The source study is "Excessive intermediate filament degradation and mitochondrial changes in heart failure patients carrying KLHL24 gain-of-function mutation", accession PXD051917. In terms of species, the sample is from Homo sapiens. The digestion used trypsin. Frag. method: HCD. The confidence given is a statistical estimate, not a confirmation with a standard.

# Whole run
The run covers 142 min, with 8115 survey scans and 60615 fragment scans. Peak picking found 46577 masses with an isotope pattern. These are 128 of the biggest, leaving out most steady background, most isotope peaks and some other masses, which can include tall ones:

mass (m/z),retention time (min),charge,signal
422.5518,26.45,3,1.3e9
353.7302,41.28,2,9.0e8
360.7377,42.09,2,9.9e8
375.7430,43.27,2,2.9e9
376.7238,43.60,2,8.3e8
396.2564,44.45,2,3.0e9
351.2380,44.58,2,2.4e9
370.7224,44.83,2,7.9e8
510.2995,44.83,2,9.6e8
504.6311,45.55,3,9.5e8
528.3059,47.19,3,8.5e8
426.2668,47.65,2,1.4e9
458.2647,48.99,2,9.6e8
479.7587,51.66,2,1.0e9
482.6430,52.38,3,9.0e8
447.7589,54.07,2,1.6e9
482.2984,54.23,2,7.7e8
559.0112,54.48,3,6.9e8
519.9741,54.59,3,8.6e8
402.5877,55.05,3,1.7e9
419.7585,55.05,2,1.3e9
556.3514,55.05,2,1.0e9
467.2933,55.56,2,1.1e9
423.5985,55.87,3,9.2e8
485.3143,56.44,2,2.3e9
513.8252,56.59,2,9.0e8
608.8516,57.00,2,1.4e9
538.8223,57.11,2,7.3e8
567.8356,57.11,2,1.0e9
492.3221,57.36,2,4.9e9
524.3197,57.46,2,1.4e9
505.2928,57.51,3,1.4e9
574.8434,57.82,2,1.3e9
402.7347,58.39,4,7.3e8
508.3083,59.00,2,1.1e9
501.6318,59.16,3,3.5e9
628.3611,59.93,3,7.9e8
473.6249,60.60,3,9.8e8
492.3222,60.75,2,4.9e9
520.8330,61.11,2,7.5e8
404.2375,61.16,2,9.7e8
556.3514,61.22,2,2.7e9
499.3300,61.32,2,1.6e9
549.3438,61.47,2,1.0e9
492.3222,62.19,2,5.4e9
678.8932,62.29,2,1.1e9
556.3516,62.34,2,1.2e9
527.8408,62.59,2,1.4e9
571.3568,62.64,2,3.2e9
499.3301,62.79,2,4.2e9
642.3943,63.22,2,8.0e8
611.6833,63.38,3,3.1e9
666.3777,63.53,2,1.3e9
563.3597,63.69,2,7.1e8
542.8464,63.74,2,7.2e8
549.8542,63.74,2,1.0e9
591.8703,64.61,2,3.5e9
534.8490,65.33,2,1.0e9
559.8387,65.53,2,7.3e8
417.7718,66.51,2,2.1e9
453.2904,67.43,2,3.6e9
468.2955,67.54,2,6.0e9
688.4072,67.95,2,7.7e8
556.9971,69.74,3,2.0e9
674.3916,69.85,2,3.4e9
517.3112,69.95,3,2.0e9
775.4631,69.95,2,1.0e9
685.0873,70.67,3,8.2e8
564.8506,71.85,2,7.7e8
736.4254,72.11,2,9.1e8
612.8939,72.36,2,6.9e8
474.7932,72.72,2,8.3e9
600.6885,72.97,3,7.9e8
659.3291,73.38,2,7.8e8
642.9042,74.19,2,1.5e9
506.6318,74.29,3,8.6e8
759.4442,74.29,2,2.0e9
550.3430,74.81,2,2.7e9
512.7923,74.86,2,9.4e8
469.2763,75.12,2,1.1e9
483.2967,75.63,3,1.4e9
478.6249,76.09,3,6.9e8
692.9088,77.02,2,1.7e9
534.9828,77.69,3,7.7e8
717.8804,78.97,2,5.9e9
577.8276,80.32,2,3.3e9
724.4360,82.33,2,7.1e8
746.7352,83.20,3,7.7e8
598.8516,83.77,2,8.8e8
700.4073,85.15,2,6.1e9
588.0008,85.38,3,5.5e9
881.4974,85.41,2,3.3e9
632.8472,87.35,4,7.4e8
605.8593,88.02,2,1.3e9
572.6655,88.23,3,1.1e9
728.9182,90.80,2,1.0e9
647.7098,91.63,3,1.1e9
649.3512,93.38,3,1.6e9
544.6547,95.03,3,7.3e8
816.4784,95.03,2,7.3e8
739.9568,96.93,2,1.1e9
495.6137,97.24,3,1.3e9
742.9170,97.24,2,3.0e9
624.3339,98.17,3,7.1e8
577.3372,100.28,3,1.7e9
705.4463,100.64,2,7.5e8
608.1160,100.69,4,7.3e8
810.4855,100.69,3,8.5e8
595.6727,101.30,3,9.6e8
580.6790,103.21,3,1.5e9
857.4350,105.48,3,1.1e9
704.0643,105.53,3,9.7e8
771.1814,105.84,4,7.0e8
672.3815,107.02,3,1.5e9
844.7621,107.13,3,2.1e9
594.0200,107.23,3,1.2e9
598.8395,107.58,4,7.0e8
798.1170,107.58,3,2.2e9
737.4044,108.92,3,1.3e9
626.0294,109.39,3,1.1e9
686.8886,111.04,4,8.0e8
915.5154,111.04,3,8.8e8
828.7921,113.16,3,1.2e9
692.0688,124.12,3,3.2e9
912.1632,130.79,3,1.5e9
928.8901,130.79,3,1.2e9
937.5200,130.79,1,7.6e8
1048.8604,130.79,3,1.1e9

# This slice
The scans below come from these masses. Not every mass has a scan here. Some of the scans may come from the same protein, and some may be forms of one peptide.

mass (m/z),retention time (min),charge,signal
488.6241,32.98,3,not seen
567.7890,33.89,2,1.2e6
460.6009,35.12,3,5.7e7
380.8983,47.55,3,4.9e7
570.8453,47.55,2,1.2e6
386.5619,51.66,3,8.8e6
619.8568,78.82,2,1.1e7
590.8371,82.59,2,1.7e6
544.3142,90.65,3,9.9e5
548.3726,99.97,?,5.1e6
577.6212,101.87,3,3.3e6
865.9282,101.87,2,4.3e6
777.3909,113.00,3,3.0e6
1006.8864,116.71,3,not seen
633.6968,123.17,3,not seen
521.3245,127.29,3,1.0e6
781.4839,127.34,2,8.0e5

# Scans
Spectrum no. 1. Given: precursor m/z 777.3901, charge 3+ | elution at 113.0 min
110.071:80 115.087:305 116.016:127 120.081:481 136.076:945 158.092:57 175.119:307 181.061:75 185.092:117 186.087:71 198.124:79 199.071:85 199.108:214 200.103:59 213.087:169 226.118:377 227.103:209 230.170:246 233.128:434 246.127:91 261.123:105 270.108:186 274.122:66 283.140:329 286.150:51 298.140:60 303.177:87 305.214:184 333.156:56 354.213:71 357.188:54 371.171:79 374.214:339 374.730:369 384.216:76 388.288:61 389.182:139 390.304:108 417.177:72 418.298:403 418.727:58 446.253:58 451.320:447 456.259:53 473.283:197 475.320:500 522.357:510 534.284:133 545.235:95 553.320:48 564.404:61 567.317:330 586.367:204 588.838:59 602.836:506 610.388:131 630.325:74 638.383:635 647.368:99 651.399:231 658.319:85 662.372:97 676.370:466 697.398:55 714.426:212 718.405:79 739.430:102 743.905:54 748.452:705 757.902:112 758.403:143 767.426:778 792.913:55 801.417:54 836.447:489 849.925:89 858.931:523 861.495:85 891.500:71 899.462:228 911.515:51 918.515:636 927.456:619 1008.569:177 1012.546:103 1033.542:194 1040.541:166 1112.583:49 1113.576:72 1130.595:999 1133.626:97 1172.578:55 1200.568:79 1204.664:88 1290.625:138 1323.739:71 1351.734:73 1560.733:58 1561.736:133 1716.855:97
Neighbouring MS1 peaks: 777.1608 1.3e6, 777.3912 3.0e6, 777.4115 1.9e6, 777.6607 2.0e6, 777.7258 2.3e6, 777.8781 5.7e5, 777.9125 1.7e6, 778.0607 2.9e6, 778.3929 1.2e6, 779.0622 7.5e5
First choice: [+304.2071]-IGYEC[+57.0215]LC[+57.0215]PDGFQLVAQR
Certainty: high, 99%
Source protein: Low-density lipoprotein receptor (LDLR, P01130)
Peak annotations: 175.119 = y1+ +R; 303.177 = y2+ +Q; 374.214 = y3+ +A; 473.283 = y4+ +V; 586.367 = y5+ +L; 714.426 = y6+ +Q; 861.495 = y7+ +F; 918.515 = y8+ +G; 1033.542 = y9+ +D; 1130.595 = y10+ +P; 1290.625 = y11+ +C[+57.0215]; 418.298 = b1+ +[+304.2071]-I; 475.320 = b2+ +G; 638.383 = b3+ +Y; 767.426 = b4+ +E; 927.456 = b5+ +C[+57.0215]; 1040.541 = b6+ +L; 1200.568 = b7+ +C[+57.0215]; 158.092 = y1-NH3+; 286.150 = y2-NH3+; 357.188 = y3-NH3+; 456.259 = y4-NH3+; 697.398 = y6-NH3+; 1112.583 = y10-H2O+; 1113.576 = y10-NH3+; 390.304 = a1+; 610.388 = a3+; 739.430 = a4+; 899.462 = a5+; 1012.546 = a6+; 1172.578 = a7+; 185.092 = int(PD-CO); 200.103 = int(AQ); 213.087 = int(PD); 246.127 = int(C[+57.0215]L-CO); 270.108 = int(PDG); 274.122 = int(C[+57.0215]L); 333.156 = int(GFQ); 371.171 = int(LC[+57.0215]P); 417.177 = int(PDGF); 545.235 = int(PDGFQ); 658.319 = int(PDGFQL); 120.081 = imm. F; 136.076 = imm. Y; 305.214 = whole tag
Another precursor seems to contribute: [+304.2071]-RGPFELEAFYSDPQGVPYPEAK[+304.2071] (4+, m/z 777.16): 451.320 = y1+; 522.357 = y2+; 651.399 = y3+; 748.452 = y4+; 891.500 = b5+; 911.515 = y5+; 1008.569 = y6+; 1133.626 = b7+; 1204.664 = b8+; 1351.734 = b9+; 1716.855 = b12+

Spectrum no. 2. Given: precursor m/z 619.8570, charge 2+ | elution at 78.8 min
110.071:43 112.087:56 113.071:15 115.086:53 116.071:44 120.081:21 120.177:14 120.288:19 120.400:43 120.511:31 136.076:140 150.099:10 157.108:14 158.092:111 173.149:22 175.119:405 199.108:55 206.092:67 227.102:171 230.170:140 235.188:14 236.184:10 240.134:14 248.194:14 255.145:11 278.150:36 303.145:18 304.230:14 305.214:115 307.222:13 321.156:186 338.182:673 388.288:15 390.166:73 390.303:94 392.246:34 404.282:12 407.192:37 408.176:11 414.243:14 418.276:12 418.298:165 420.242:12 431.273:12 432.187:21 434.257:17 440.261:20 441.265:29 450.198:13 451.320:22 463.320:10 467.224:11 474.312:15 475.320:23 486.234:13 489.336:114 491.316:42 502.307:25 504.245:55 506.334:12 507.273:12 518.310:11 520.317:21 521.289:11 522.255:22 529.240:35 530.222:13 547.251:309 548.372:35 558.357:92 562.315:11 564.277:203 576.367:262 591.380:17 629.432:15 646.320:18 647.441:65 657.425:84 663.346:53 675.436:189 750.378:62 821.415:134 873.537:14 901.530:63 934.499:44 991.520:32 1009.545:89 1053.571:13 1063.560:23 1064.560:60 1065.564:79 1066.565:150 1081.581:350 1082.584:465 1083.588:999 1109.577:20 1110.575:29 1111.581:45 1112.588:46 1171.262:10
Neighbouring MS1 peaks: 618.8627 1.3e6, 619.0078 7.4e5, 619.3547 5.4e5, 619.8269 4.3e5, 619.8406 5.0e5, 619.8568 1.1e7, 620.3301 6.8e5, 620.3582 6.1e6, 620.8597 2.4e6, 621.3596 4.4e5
First choice: [+304.2071]-LASVPEYR
Certainty: high, 99%
Source protein: Forkhead box protein K1 (FOXK1, P85037)
Peak annotations: 175.119 = y1+ +R; 338.182 = y2+ +Y; 467.224 = y3+ +E; 564.277 = y4+ +P; 663.346 = y5+ +V; 750.378 = y6+ +S; 821.415 = y7+ +A; 418.298 = b1+ +[+304.2071]-L; 489.336 = b2+ +A; 576.367 = b3+ +S; 675.436 = b4+ +V; 901.530 = b6+ +PE; 157.108 = y1-H2O+; 158.092 = y1-NH3+; 321.156 = y2-NH3+; 450.198 = y3-NH3+; 547.251 = y4-NH3+; 646.320 = y5-NH3+; 558.357 = b3-H2O+; 657.425 = b4-H2O+; 390.303 = a1+; 548.372 = a3+; 647.441 = a4+; 873.537 = a6+; 199.108 = int(PE-CO); 227.102 = int(PE); 390.166 = int(PEY); 112.087 = imm. R-NH3; 136.076 = imm. Y; 305.214 = whole tag

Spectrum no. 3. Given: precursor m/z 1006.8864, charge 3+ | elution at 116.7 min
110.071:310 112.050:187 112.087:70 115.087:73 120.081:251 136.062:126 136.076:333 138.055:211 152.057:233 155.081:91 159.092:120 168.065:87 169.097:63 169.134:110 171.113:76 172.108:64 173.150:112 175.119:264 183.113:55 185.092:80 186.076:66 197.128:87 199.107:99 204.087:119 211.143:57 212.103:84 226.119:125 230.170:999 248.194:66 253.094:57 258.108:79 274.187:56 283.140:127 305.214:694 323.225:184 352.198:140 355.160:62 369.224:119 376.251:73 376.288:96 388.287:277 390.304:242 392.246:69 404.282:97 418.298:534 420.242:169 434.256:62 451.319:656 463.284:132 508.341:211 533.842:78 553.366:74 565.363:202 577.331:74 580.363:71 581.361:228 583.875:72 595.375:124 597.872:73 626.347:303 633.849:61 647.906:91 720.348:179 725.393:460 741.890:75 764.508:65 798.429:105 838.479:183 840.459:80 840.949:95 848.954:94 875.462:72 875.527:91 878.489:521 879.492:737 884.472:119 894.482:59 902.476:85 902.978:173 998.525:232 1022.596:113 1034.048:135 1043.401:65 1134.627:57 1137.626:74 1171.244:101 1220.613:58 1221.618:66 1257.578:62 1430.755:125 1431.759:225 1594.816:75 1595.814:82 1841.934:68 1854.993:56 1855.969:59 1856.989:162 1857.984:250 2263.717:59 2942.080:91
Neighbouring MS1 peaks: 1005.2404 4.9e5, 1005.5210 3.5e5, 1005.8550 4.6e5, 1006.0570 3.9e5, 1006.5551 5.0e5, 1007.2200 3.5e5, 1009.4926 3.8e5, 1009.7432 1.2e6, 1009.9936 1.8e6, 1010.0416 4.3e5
First choice: [+304.2071]-DANDK[+304.2071]NESLTALDALIC[+57.0215]NK[+304.2071] selected as M+1
Certainty: high, 99%
Source protein: Plexin-C1 (PLXNC1, O60486)
Peak annotations: 451.319 = y1+ +K[+304.2071]; 565.363 = y2+ +N; 725.393 = y3+ +C[+57.0215]; 838.479 = y4+ +I; 1022.596 = y6+ +AL; 1137.626 = y7+ +D; 420.242 = b1+ +[+304.2071]-D; 720.348 = b4+ +AND; 633.849 = b6++ +K[+304.2071]N; 741.890 = b8++ +ES; 798.429 = b9++ +L; 848.954 = b10++ +T; 884.472 = b11++ +A; 998.525 = b13++ +LD; 1034.048 = b14++ +A; 875.462 = b11-H2O++; 392.246 = a1+; 463.284 = a2+; 577.331 = a3+; 305.214 = whole tag

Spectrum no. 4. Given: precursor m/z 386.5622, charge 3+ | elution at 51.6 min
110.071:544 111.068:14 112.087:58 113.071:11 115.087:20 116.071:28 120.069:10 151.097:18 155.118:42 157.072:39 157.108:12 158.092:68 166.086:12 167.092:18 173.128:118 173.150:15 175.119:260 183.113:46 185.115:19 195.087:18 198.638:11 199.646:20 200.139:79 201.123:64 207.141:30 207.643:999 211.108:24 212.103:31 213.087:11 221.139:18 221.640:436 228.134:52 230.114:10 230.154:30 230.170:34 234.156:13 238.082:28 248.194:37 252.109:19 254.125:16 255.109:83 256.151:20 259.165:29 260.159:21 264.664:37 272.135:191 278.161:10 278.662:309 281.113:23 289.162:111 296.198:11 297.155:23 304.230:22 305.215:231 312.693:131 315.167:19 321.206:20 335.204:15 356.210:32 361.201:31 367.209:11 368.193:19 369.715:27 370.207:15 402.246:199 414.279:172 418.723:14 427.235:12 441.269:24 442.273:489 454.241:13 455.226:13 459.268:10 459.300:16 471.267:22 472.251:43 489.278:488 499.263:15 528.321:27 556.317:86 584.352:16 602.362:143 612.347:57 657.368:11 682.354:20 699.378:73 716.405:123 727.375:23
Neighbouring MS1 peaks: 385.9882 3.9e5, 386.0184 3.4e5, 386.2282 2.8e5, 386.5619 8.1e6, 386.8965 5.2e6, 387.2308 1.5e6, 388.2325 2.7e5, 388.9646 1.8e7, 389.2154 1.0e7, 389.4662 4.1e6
First choice: [+304.2071]-HNLSLNR
Certainty: high, 99%
Source protein: Forkhead box protein K1 (FOXK1, P85037) (or a close relative)
Peak annotations: 175.119 = y1+ +R; 289.162 = y2+ +N; 402.246 = y3+ +L; 489.278 = y4+ +S; 602.362 = y5+ +L; 716.405 = y6+ +N; 442.273 = b1+ +[+304.2071]-H; 221.640 = b1++; 556.317 = b2+ +N; 278.662 = b2++; 335.204 = b3++ +L; 157.108 = y1-H2O+; 158.092 = y1-NH3+; 272.135 = y2-NH3+; 471.267 = y4-H2O+; 472.251 = y4-NH3+; 584.352 = y5-H2O+; 699.378 = y6-NH3+; 369.715 = b4-H2O++; 370.207 = b4-NH3++; 414.279 = a1+; 528.321 = a2+; 173.128 = int(LS-CO); 183.113 = int(LS-H2O); 200.139 = int(NL-CO); 201.123 = int(LS); 228.134 = int(NL); 297.155 = int(NLS-H2O); 315.167 = int(NLS); 110.071 = imm. H; 112.087 = imm. R-NH3; 305.215 = whole tag

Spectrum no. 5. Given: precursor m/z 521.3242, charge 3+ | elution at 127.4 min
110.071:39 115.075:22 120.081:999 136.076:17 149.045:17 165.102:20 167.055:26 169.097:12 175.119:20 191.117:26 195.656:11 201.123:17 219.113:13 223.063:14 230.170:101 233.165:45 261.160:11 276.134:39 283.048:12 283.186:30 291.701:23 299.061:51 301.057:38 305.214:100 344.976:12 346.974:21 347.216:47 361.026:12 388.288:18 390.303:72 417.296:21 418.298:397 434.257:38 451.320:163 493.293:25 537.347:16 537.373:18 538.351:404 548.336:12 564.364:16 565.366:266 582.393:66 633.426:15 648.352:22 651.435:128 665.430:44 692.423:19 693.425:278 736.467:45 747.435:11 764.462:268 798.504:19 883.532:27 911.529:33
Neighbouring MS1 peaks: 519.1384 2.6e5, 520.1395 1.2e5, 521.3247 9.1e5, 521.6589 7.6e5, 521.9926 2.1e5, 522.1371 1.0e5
First choice: [+304.2071]-IFQAFLSK[+304.2071]
Certainty: high, 99%
Source protein: Plexin-C1 (PLXNC1, O60486)
Peak annotations: 451.320 = y1+ +K[+304.2071]; 538.351 = y2+ +S; 651.435 = y3+ +L; 798.504 = y4+ +F; 418.298 = b1+ +[+304.2071]-I; 565.366 = b2+ +F; 693.425 = b3+ +Q; 764.462 = b4+ +A; 911.529 = b5+ +F; 633.426 = y3-H2O+; 747.435 = b4-NH3+; 390.303 = a1+; 537.373 = a2+; 665.430 = a3+; 736.467 = a4+; 883.532 = a5+; 191.117 = int(AF-CO); 201.123 = int(LS); 219.113 = int(AF); 233.165 = int(FL-CO); 261.160 = int(FL); 276.134 = int(FQ); 120.081 = imm. F; 305.214 = whole tag

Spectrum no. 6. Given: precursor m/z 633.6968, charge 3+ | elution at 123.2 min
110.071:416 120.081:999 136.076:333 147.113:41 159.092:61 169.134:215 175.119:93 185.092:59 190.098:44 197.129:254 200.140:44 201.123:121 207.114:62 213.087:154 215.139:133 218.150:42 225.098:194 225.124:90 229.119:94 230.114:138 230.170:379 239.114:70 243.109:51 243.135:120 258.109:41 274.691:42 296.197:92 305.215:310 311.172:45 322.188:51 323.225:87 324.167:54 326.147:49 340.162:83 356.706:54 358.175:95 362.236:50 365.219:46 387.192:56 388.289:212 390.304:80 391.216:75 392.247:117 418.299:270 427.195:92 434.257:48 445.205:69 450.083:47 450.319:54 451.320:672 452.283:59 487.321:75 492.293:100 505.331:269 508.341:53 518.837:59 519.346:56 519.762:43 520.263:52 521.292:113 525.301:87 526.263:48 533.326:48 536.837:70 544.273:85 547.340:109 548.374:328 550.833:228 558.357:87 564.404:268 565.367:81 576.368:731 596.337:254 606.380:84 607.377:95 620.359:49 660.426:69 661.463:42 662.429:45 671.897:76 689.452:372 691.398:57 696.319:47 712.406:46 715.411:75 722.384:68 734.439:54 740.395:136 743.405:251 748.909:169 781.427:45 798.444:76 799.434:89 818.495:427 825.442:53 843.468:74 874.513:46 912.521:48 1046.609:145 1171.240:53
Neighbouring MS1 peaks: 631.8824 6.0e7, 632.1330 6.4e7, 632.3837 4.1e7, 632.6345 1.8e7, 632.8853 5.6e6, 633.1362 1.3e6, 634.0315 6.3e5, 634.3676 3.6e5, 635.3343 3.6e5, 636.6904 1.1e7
First choice: [+304.2071]-LSAIEIDIPVVSHTT
Certainty: high, 99%
Source protein: Claudin-12 (CLDN12, P56749)
Peak annotations: 358.175 = y3+ +HTT; 445.205 = y4+ +S; 544.273 = y5+ +V; 740.395 = y7+ +PV; 418.299 = b1+ +[+304.2071]-L; 505.331 = b2+ +S; 576.368 = b3+ +A; 689.452 = b4+ +I; 818.495 = b5+ +E; 1046.609 = b7+ +ID; 340.162 = y3-H2O+; 427.195 = y4-H2O+; 526.263 = y5-H2O+; 722.384 = y7-H2O+; 487.321 = b2-H2O+; 558.357 = b3-H2O+; 390.304 = a1+; 548.374 = a3+; 661.463 = a4+; 296.197 = int(PVV); 324.167 = int(VSH); 326.147 = int(SHT); 110.071 = imm. H; 305.215 = whole tag

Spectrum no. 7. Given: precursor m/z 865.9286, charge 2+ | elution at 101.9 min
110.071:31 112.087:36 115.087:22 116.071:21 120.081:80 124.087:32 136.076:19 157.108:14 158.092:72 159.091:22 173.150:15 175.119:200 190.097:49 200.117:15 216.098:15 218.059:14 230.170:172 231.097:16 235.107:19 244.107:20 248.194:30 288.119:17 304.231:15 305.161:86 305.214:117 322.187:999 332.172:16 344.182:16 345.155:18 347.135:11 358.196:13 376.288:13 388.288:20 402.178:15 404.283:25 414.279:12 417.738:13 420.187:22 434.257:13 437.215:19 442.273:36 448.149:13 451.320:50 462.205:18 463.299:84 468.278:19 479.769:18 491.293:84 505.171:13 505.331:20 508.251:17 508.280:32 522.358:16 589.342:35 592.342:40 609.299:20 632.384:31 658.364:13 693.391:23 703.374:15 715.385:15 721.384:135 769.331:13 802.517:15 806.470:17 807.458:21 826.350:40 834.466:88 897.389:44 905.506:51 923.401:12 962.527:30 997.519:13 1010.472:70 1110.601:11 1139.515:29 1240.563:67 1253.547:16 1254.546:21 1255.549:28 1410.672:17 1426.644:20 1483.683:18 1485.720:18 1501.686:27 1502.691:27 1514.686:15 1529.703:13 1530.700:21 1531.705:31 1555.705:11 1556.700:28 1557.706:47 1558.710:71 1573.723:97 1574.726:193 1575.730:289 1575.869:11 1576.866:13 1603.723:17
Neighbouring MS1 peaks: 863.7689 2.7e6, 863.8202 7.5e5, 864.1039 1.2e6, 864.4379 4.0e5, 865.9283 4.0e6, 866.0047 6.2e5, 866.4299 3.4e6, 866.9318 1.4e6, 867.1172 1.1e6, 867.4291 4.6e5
First choice: [+304.2071]-WTELAGC[+57.0215]TADFR
Certainty: high, 99%
Source protein: Vesicular integral-membrane protein VIP36 (LMAN2, Q12907)
Peak annotations: 175.119 = y1+ +R; 322.187 = y2+ +F; 437.215 = y3+ +D; 508.251 = y4+ +A; 609.299 = y5+ +T; 769.331 = y6+ +C[+57.0215]; 826.350 = y7+ +G; 897.389 = y8+ +A; 1010.472 = y9+ +L; 1139.515 = y10+ +E; 1240.563 = y11+ +T; 491.293 = b1+ +[+304.2071]-W; 592.342 = b2+ +T; 721.384 = b3+ +E; 834.466 = b4+ +L; 905.506 = b5+ +A; 962.527 = b6+ +G; 157.108 = y1-H2O+; 158.092 = y1-NH3+; 305.161 = y2-NH3+; 420.187 = y3-NH3+; 703.374 = b3-H2O+; 463.299 = a1+; 693.391 = a3+; 806.470 = a4+; 218.059 = int(GC[+57.0215]); 231.097 = int(TE); 288.119 = int(TAD); 344.182 = int(TEL); 402.178 = int(LAGC[+57.0215]); 448.149 = int(C[+57.0215]TAD); 112.087 = imm. R-NH3; 120.081 = imm. F; 159.091 = imm. W; 305.214 = whole tag

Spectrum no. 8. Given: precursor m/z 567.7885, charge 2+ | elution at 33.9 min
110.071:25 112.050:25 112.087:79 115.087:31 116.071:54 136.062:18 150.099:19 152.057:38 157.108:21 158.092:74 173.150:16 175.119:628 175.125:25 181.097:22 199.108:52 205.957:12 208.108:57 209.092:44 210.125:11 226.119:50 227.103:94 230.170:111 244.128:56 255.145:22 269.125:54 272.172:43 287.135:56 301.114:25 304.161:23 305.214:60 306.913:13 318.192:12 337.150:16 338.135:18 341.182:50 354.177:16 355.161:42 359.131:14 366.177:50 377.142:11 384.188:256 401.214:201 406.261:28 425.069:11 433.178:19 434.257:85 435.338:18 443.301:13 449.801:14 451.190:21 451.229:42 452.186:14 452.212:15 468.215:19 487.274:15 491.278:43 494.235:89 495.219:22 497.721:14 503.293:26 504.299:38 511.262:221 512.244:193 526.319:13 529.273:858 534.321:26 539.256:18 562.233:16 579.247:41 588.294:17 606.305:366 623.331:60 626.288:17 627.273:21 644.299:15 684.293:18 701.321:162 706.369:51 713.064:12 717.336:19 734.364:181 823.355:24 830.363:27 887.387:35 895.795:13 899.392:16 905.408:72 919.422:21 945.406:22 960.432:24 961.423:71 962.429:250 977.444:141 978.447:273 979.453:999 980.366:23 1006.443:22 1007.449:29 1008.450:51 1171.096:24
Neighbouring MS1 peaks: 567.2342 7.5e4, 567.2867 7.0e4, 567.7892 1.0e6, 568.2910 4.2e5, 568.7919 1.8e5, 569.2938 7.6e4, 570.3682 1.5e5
First choice: [+304.2071]-EGDQPER
Certainty: high, 99%
Source protein: Plexin-C1 (PLXNC1, O60486)
Peak annotations: 175.119 = y1+ +R; 304.161 = y2+ +E; 401.214 = y3+ +P; 529.273 = y4+ +Q; 644.299 = y5+ +D; 701.321 = y6+ +G; 434.257 = b1+ +[+304.2071]-E; 491.278 = b2+ +G; 606.305 = b3+ +D; 734.364 = b4+ +Q; 157.108 = y1-H2O+; 158.092 = y1-NH3+; 287.135 = y2-NH3+; 384.188 = y3-NH3+; 511.262 = y4-H2O+; 512.244 = y4-NH3+; 626.288 = y5-H2O+; 627.273 = y5-NH3+; 684.293 = y6-NH3+; 588.294 = b3-H2O+; 717.336 = b4-NH3+; 406.261 = a1+; 706.369 = a4+; 199.108 = int(PE-CO); 209.092 = int(PE-H2O); 226.119 = int(QP); 227.103 = int(PE); 301.114 = int(GDQ); 337.150 = int(QPE-H2O); 355.161 = int(QPE); 112.087 = imm. R-NH3; 305.214 = whole tag

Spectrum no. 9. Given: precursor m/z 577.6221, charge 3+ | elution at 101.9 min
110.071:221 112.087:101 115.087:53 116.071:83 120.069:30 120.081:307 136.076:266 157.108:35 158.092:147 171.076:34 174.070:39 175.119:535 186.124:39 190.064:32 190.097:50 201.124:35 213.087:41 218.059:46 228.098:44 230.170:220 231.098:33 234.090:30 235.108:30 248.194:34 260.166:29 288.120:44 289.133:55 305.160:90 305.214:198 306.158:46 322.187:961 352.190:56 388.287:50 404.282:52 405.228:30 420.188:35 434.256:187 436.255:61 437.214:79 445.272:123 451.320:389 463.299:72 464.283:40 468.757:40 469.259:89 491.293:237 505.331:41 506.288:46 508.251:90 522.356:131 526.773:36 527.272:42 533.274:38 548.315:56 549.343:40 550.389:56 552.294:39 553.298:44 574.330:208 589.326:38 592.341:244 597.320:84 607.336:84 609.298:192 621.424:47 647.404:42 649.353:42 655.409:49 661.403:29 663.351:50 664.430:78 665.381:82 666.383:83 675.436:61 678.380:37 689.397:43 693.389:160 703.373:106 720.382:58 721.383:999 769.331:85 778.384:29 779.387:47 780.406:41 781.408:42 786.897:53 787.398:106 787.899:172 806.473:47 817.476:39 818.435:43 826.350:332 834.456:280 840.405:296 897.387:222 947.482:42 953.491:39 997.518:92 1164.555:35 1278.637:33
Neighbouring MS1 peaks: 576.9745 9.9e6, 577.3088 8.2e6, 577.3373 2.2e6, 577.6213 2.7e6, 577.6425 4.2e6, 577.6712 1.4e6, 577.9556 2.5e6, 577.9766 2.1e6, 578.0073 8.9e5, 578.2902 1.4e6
Same neutral mass as scan 7, at another charge and at about the same time. The peaks in common include that scan's y1+, y2+, y3+, y4+, y5+, y6+, y7+ and y8+.
First choice: [+304.2071]-WTELAGC[+57.0215]TADFR
Certainty: high, 99%
Source protein: Vesicular integral-membrane protein VIP36 (LMAN2, Q12907)
Peak annotations: 175.119 = y1+ +R; 322.187 = y2+ +F; 437.214 = y3+ +D; 508.251 = y4+ +A; 609.298 = y5+ +T; 769.331 = y6+ +C[+57.0215]; 826.350 = y7+ +G; 897.387 = y8+ +A; 491.293 = b1+ +[+304.2071]-W; 592.341 = b2+ +T; 721.383 = b3+ +E; 157.108 = y1-H2O+; 158.092 = y1-NH3+; 305.160 = y2-NH3+; 420.188 = y3-NH3+; 574.330 = b2-H2O+; 703.373 = b3-H2O+; 463.299 = a1+; 693.389 = a3+; 190.064 = int(GC[+57.0215]-CO); 213.087 = int(TE-H2O); 218.059 = int(GC[+57.0215]); 231.098 = int(TE); 288.120 = int(TAD); 112.087 = imm. R-NH3; 120.081 = imm. F; 305.214 = whole tag
Another precursor seems to contribute: [+304.2071]-MLEDRDLFVMR (3+, m/z 576.98): 306.158 = y2+; 405.228 = y3+; 552.294 = y4+; 665.381 = y5+; 678.380 = b3+; 780.406 = y6+

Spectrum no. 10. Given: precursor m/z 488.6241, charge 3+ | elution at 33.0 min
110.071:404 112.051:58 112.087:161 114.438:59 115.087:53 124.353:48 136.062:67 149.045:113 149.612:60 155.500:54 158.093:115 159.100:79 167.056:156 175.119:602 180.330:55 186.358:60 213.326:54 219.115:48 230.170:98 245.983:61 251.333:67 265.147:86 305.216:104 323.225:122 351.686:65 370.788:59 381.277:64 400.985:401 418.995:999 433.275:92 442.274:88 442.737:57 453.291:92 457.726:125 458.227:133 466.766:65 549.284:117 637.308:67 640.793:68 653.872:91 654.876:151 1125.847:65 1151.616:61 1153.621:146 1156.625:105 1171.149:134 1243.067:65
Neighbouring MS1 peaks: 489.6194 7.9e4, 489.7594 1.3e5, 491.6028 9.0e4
First choice: no confident match

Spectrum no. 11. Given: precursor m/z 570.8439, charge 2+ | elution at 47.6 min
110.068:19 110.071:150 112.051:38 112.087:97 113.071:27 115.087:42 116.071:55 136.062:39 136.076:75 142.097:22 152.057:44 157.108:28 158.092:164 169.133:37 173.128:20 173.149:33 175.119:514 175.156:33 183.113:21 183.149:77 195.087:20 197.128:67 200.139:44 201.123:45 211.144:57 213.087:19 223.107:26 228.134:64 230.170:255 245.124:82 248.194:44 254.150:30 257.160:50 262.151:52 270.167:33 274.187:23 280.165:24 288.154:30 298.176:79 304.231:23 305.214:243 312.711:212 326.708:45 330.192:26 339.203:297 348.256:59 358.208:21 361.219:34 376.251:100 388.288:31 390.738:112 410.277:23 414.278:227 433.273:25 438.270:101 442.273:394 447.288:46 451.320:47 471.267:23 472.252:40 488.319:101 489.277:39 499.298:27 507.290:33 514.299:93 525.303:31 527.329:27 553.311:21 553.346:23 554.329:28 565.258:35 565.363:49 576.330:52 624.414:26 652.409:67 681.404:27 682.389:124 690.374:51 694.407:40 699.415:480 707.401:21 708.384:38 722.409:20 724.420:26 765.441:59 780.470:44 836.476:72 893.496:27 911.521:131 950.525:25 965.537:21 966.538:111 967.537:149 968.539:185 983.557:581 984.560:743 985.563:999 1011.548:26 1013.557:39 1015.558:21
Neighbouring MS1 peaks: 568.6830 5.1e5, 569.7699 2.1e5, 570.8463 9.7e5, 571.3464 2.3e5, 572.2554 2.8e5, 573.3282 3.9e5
First choice: [+304.2071]-HPIQVSR
Certainty: fairly high, 90%
Source protein: ATPase family AAA domain-containing protein 3A (ATAD3A, Q9NVI7) (or a close relative)
Peak annotations: 175.119 = y1+ +R; 262.151 = y2+ +S; 361.219 = y3+ +V; 489.277 = y4+ +Q; 699.415 = y6+ +PI; 442.273 = b1+ +[+304.2071]-H; 652.409 = b3+ +PI; 780.470 = b4+ +Q; 390.738 = b4++; 157.108 = y1-H2O+; 158.092 = y1-NH3+; 245.124 = y2-NH3+; 471.267 = y4-H2O+; 472.252 = y4-NH3+; 681.404 = y6-H2O+; 682.389 = y6-NH3+; 414.278 = a1+; 624.414 = a3+; 339.203 = int(PIQ); 438.270 = int(PIQV); 525.303 = int(PIQVS); 110.071 = imm. H; 112.087 = imm. R-NH3; 305.214 = whole tag

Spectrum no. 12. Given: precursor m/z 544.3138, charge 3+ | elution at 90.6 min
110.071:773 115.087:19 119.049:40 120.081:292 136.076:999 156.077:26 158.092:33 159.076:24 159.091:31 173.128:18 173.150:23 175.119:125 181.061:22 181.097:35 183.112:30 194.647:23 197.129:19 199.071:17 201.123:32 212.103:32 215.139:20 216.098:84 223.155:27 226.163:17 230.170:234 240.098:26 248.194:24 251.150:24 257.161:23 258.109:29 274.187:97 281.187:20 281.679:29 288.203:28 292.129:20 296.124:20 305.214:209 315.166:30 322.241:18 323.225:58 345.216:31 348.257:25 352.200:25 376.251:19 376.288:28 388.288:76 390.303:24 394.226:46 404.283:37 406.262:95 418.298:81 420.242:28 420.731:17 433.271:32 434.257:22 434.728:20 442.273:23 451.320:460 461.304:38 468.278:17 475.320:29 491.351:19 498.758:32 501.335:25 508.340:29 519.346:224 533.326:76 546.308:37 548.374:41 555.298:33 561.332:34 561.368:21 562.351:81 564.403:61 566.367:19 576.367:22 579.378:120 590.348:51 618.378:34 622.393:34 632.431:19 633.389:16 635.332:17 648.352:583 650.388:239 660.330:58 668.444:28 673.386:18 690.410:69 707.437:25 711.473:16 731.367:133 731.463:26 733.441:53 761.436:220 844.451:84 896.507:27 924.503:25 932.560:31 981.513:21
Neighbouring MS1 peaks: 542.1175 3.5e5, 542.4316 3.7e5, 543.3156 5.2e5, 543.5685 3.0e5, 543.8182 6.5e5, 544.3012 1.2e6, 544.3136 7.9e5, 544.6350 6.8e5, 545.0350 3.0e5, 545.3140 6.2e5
First choice: [+304.2071]-LDDLYQQK[+304.2071]
Certainty: high, 99%
Source protein: Kinetochore protein NDC80 homolog (NDC80, O14777)
Peak annotations: 451.320 = y1+ +K[+304.2071]; 226.163 = y1++; 579.378 = y2+ +Q; 707.437 = y3+ +Q; 418.298 = b1+ +[+304.2071]-L; 533.326 = b2+ +D; 648.352 = b3+ +D; 761.436 = b4+ +L; 924.503 = b5+ +Y; 561.368 = y2-H2O+; 562.351 = y2-NH3+; 281.679 = y2-NH3++; 690.410 = y3-NH3+; 390.303 = a1+; 733.441 = a4+; 896.507 = a5+; 136.076 = imm. Y; 305.214 = whole tag

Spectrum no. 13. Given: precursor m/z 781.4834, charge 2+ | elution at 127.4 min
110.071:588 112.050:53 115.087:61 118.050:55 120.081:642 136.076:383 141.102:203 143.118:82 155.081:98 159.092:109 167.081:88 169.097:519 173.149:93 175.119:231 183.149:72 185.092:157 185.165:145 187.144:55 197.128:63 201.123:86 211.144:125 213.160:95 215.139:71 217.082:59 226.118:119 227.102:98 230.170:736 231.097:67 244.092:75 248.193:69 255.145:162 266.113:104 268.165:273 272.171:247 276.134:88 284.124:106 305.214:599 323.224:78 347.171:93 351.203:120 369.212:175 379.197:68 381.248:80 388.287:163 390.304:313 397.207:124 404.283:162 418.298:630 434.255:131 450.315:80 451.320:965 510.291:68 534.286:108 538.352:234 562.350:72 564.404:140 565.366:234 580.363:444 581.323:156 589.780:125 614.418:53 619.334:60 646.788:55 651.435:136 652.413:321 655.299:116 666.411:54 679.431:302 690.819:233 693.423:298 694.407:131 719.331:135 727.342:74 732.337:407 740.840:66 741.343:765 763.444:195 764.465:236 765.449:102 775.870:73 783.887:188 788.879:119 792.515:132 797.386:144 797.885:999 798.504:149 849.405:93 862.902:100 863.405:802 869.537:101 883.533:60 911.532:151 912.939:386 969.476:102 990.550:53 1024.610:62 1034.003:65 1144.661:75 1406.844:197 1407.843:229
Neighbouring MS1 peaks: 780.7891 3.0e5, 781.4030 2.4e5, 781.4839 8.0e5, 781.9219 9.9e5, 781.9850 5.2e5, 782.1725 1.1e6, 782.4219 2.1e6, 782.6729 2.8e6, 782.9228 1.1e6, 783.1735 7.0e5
Same neutral mass as scan 5, at another charge and at about the same time. The peaks in common include that scan's b2+, b3+, b4+, b5+, y1+, y2+, y3+ and y4+.
First choice: [+304.2071]-IFQAFLSK[+304.2071]
Certainty: high, 99%
Source protein: Plexin-C1 (PLXNC1, O60486)
Peak annotations: 451.320 = y1+ +K[+304.2071]; 538.352 = y2+ +S; 651.435 = y3+ +L; 798.504 = y4+ +F; 869.537 = y5+ +A; 1144.661 = y7+ +FQ; 418.298 = b1+ +[+304.2071]-I; 565.366 = b2+ +F; 693.423 = b3+ +Q; 764.465 = b4+ +A; 911.532 = b5+ +F; 1024.610 = b6+ +L; 390.304 = a1+; 883.533 = a5+; 347.171 = int(FQA); 120.081 = imm. F; 305.214 = whole tag

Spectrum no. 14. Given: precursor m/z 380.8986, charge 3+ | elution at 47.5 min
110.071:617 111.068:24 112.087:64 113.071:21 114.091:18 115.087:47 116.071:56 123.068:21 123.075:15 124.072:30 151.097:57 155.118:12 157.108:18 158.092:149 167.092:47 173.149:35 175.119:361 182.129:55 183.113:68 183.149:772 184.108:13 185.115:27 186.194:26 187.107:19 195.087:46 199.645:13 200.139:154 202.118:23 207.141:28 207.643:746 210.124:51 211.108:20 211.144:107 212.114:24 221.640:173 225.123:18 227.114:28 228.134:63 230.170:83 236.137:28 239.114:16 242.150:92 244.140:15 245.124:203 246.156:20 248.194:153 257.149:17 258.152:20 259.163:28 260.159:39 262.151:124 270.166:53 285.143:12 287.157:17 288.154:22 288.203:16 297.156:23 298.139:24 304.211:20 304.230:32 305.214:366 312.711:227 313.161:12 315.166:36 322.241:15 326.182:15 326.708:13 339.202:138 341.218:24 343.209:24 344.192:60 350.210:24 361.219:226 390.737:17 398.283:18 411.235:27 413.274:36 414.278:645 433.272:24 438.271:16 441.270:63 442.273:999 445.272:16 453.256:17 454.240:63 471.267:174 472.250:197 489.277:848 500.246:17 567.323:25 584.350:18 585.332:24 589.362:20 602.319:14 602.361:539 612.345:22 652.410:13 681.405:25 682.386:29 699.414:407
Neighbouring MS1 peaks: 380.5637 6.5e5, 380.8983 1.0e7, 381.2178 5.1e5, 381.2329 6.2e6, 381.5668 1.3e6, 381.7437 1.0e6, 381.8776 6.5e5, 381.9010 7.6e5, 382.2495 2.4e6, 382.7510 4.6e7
Same neutral mass as scan 11, in a different charge state and at about the same time. Recurring here: that scan's b1+, b3+, b4++, y1+, y2+, y3+, y4+ and y6+.
First choice: [+304.2071]-HPIQVSR
Certainty: high, 99%
Source protein: ATPase family AAA domain-containing protein 3A (ATAD3A, Q9NVI7) (or a close relative)
Peak annotations: 175.119 = y1+ +R; 262.151 = y2+ +S; 361.219 = y3+ +V; 489.277 = y4+ +Q; 602.361 = y5+ +I; 699.414 = y6+ +P; 350.210 = y6++; 442.273 = b1+ +[+304.2071]-H; 221.640 = b1++; 270.166 = b2++ +P; 652.410 = b3+ +I; 326.708 = b3++; 390.737 = b4++ +Q; 157.108 = y1-H2O+; 158.092 = y1-NH3+; 244.140 = y2-H2O+; 245.124 = y2-NH3+; 123.068 = y2-NH3++; 343.209 = y3-H2O+; 344.192 = y3-NH3+; 471.267 = y4-H2O+; 472.250 = y4-NH3+; 236.137 = y4-H2O++; 584.350 = y5-H2O+; 585.332 = y5-NH3+; 681.405 = y6-H2O+; 682.386 = y6-NH3+; 414.278 = a1+; 183.149 = int(PI-CO); 187.107 = int(VS); 200.139 = int(QV-CO); 211.144 = int(PI); 228.134 = int(QV); 242.150 = int(IQ); 297.156 = int(QVS-H2O); 315.166 = int(QVS); 339.202 = int(PIQ); 341.218 = int(IQV); 438.271 = int(PIQV); 110.071 = imm. H; 112.087 = imm. R-NH3; 305.214 = whole tag

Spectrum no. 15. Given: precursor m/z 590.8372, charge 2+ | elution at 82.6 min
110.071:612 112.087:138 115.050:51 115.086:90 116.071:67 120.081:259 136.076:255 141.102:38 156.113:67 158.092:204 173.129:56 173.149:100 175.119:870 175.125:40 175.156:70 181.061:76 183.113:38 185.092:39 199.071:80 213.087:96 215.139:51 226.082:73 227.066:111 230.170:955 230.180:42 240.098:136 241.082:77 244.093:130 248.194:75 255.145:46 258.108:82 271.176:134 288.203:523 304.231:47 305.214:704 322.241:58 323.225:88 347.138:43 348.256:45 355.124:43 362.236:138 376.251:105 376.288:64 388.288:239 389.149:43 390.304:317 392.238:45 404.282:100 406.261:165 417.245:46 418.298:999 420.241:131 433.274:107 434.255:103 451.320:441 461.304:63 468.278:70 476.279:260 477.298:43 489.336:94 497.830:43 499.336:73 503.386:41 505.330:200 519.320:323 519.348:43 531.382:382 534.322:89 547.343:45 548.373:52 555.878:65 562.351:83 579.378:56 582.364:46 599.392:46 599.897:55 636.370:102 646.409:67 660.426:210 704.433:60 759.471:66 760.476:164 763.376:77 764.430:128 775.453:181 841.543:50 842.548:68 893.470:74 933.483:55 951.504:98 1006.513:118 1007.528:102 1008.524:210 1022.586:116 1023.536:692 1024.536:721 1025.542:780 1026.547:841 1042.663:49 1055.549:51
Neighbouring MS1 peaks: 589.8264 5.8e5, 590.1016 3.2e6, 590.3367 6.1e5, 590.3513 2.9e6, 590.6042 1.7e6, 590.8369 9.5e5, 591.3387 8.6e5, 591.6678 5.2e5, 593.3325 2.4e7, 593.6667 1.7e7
First choice: [+304.2071]-LSMQELR
Certainty: high, 99%
Source protein: Kinetochore protein NDC80 homolog (NDC80, O14777)
Peak annotations: 175.119 = y1+ +R; 288.203 = y2+ +L; 417.245 = y3+ +E; 763.376 = y6+ +SMQ; 418.298 = b1+ +[+304.2071]-L; 505.330 = b2+ +S; 636.370 = b3+ +M; 764.430 = b4+ +Q; 893.470 = b5+ +E; 158.092 = y1-NH3+; 271.176 = y2-NH3+; 390.304 = a1+; 347.138 = int(SMQ); 389.149 = int(MQE); 112.087 = imm. R-NH3; 305.214 = whole tag

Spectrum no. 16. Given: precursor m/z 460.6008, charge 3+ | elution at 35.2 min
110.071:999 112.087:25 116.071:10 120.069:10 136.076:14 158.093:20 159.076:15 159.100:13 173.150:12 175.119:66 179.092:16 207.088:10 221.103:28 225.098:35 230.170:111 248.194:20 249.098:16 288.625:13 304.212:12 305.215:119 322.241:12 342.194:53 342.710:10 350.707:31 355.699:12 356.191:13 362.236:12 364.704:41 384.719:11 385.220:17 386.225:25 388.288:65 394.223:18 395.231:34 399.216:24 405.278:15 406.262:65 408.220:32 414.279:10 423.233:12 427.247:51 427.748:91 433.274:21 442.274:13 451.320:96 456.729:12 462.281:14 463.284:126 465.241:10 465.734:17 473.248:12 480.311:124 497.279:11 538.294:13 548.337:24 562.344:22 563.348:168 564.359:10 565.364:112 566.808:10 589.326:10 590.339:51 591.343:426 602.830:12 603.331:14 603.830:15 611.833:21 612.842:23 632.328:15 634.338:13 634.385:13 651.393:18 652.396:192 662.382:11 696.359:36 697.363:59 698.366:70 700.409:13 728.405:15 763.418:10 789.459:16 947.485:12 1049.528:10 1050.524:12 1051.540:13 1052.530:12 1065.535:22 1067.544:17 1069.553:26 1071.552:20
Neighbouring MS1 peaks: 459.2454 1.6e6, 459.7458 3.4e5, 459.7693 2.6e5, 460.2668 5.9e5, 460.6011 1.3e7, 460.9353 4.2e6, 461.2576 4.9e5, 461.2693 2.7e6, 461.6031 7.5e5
First choice: [+304.2071]-TGQHSNK[+304.2071]
Certainty: high, 99%
Source protein: ATPase family AAA domain-containing protein 3A (ATAD3A, Q9NVI7) (or a close relative)
Peak annotations: 451.320 = y1+ +K[+304.2071]; 565.364 = y2+ +N; 652.396 = y3+ +S; 789.459 = y4+ +H; 395.231 = y4++; 406.262 = b1+ +[+304.2071]-T; 463.284 = b2+ +G; 591.343 = b3+ +Q; 728.405 = b4+ +H; 364.704 = b4++; 408.220 = b5++ +S; 465.241 = b6++ +N; 548.337 = y2-NH3+; 634.385 = y3-H2O+; 386.225 = y4-H2O++; 355.699 = b4-H2O++; 356.191 = b4-NH3++; 399.216 = b5-H2O++; 456.729 = b6-NH3++; 563.348 = a3+; 700.409 = a4+; 207.088 = int(HS-H2O); 225.098 = int(HS); 110.071 = imm. H; 305.215 = whole tag

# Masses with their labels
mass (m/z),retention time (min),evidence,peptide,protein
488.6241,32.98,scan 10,unknown,-
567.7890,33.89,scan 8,[+304.2071]-EGDQPER,PLXNC1
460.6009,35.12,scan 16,[+304.2071]-TGQHSNK[+304.2071],ATAD3A (or a close relative)
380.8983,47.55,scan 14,[+304.2071]-HPIQVSR,ATAD3A (or a close relative)
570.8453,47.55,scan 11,[+304.2071]-HPIQVSR,ATAD3A (or a close relative)
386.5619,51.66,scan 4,[+304.2071]-HNLSLNR,FOXK1 (or a close relative)
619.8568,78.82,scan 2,[+304.2071]-LASVPEYR,FOXK1
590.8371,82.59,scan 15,[+304.2071]-LSMQELR,NDC80
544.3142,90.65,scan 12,[+304.2071]-LDDLYQQK[+304.2071],NDC80
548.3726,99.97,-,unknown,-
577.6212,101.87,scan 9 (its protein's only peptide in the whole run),[+304.2071]-WTELAGC[+57.0215]TADFR,LMAN2 (rests on one peptide)
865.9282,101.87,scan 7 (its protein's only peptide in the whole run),[+304.2071]-WTELAGC[+57.0215]TADFR,LMAN2 (rests on one peptide)
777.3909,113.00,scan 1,[+304.2071]-IGYEC[+57.0215]LC[+57.0215]PDGFQLVAQR,LDLR
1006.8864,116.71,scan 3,[+304.2071]-DANDK[+304.2071]NESLTALDALIC[+57.0215]NK[+304.2071] selected as M+1,PLXNC1
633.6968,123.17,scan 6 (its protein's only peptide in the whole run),[+304.2071]-LSAIEIDIPVVSHTT,CLDN12 (rests on one peptide)
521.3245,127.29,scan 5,[+304.2071]-IFQAFLSK[+304.2071],PLXNC1
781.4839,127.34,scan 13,[+304.2071]-IFQAFLSK[+304.2071],PLXNC1

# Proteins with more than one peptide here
- Scans 2 and 4: 2 peptides of Forkhead box protein K1 (FOXK1, P85037). These scans cover residues 355-361 and 457-464 of its 733 residues. 1 of the peptides could also come from a close relative.
- Scans 3, 5, 8 and 13: 3 peptides of Plexin-C1 (PLXNC1, O60486). These scans cover residues 356-362, 1045-1063 and 1237-1244 of its 1568 residues.
- Scans 11, 14 and 16: 2 peptides of ATPase family AAA domain-containing protein 3A (ATAD3A, Q9NVI7). These scans cover residues 299-305 and 440-446 of its 586 residues. Each could also come from a close relative.
- Scans 12 and 15: 2 peptides of Kinetochore protein NDC80 homolog (NDC80, O14777). These scans cover residues 14-20 and 510-517 of its 642 residues.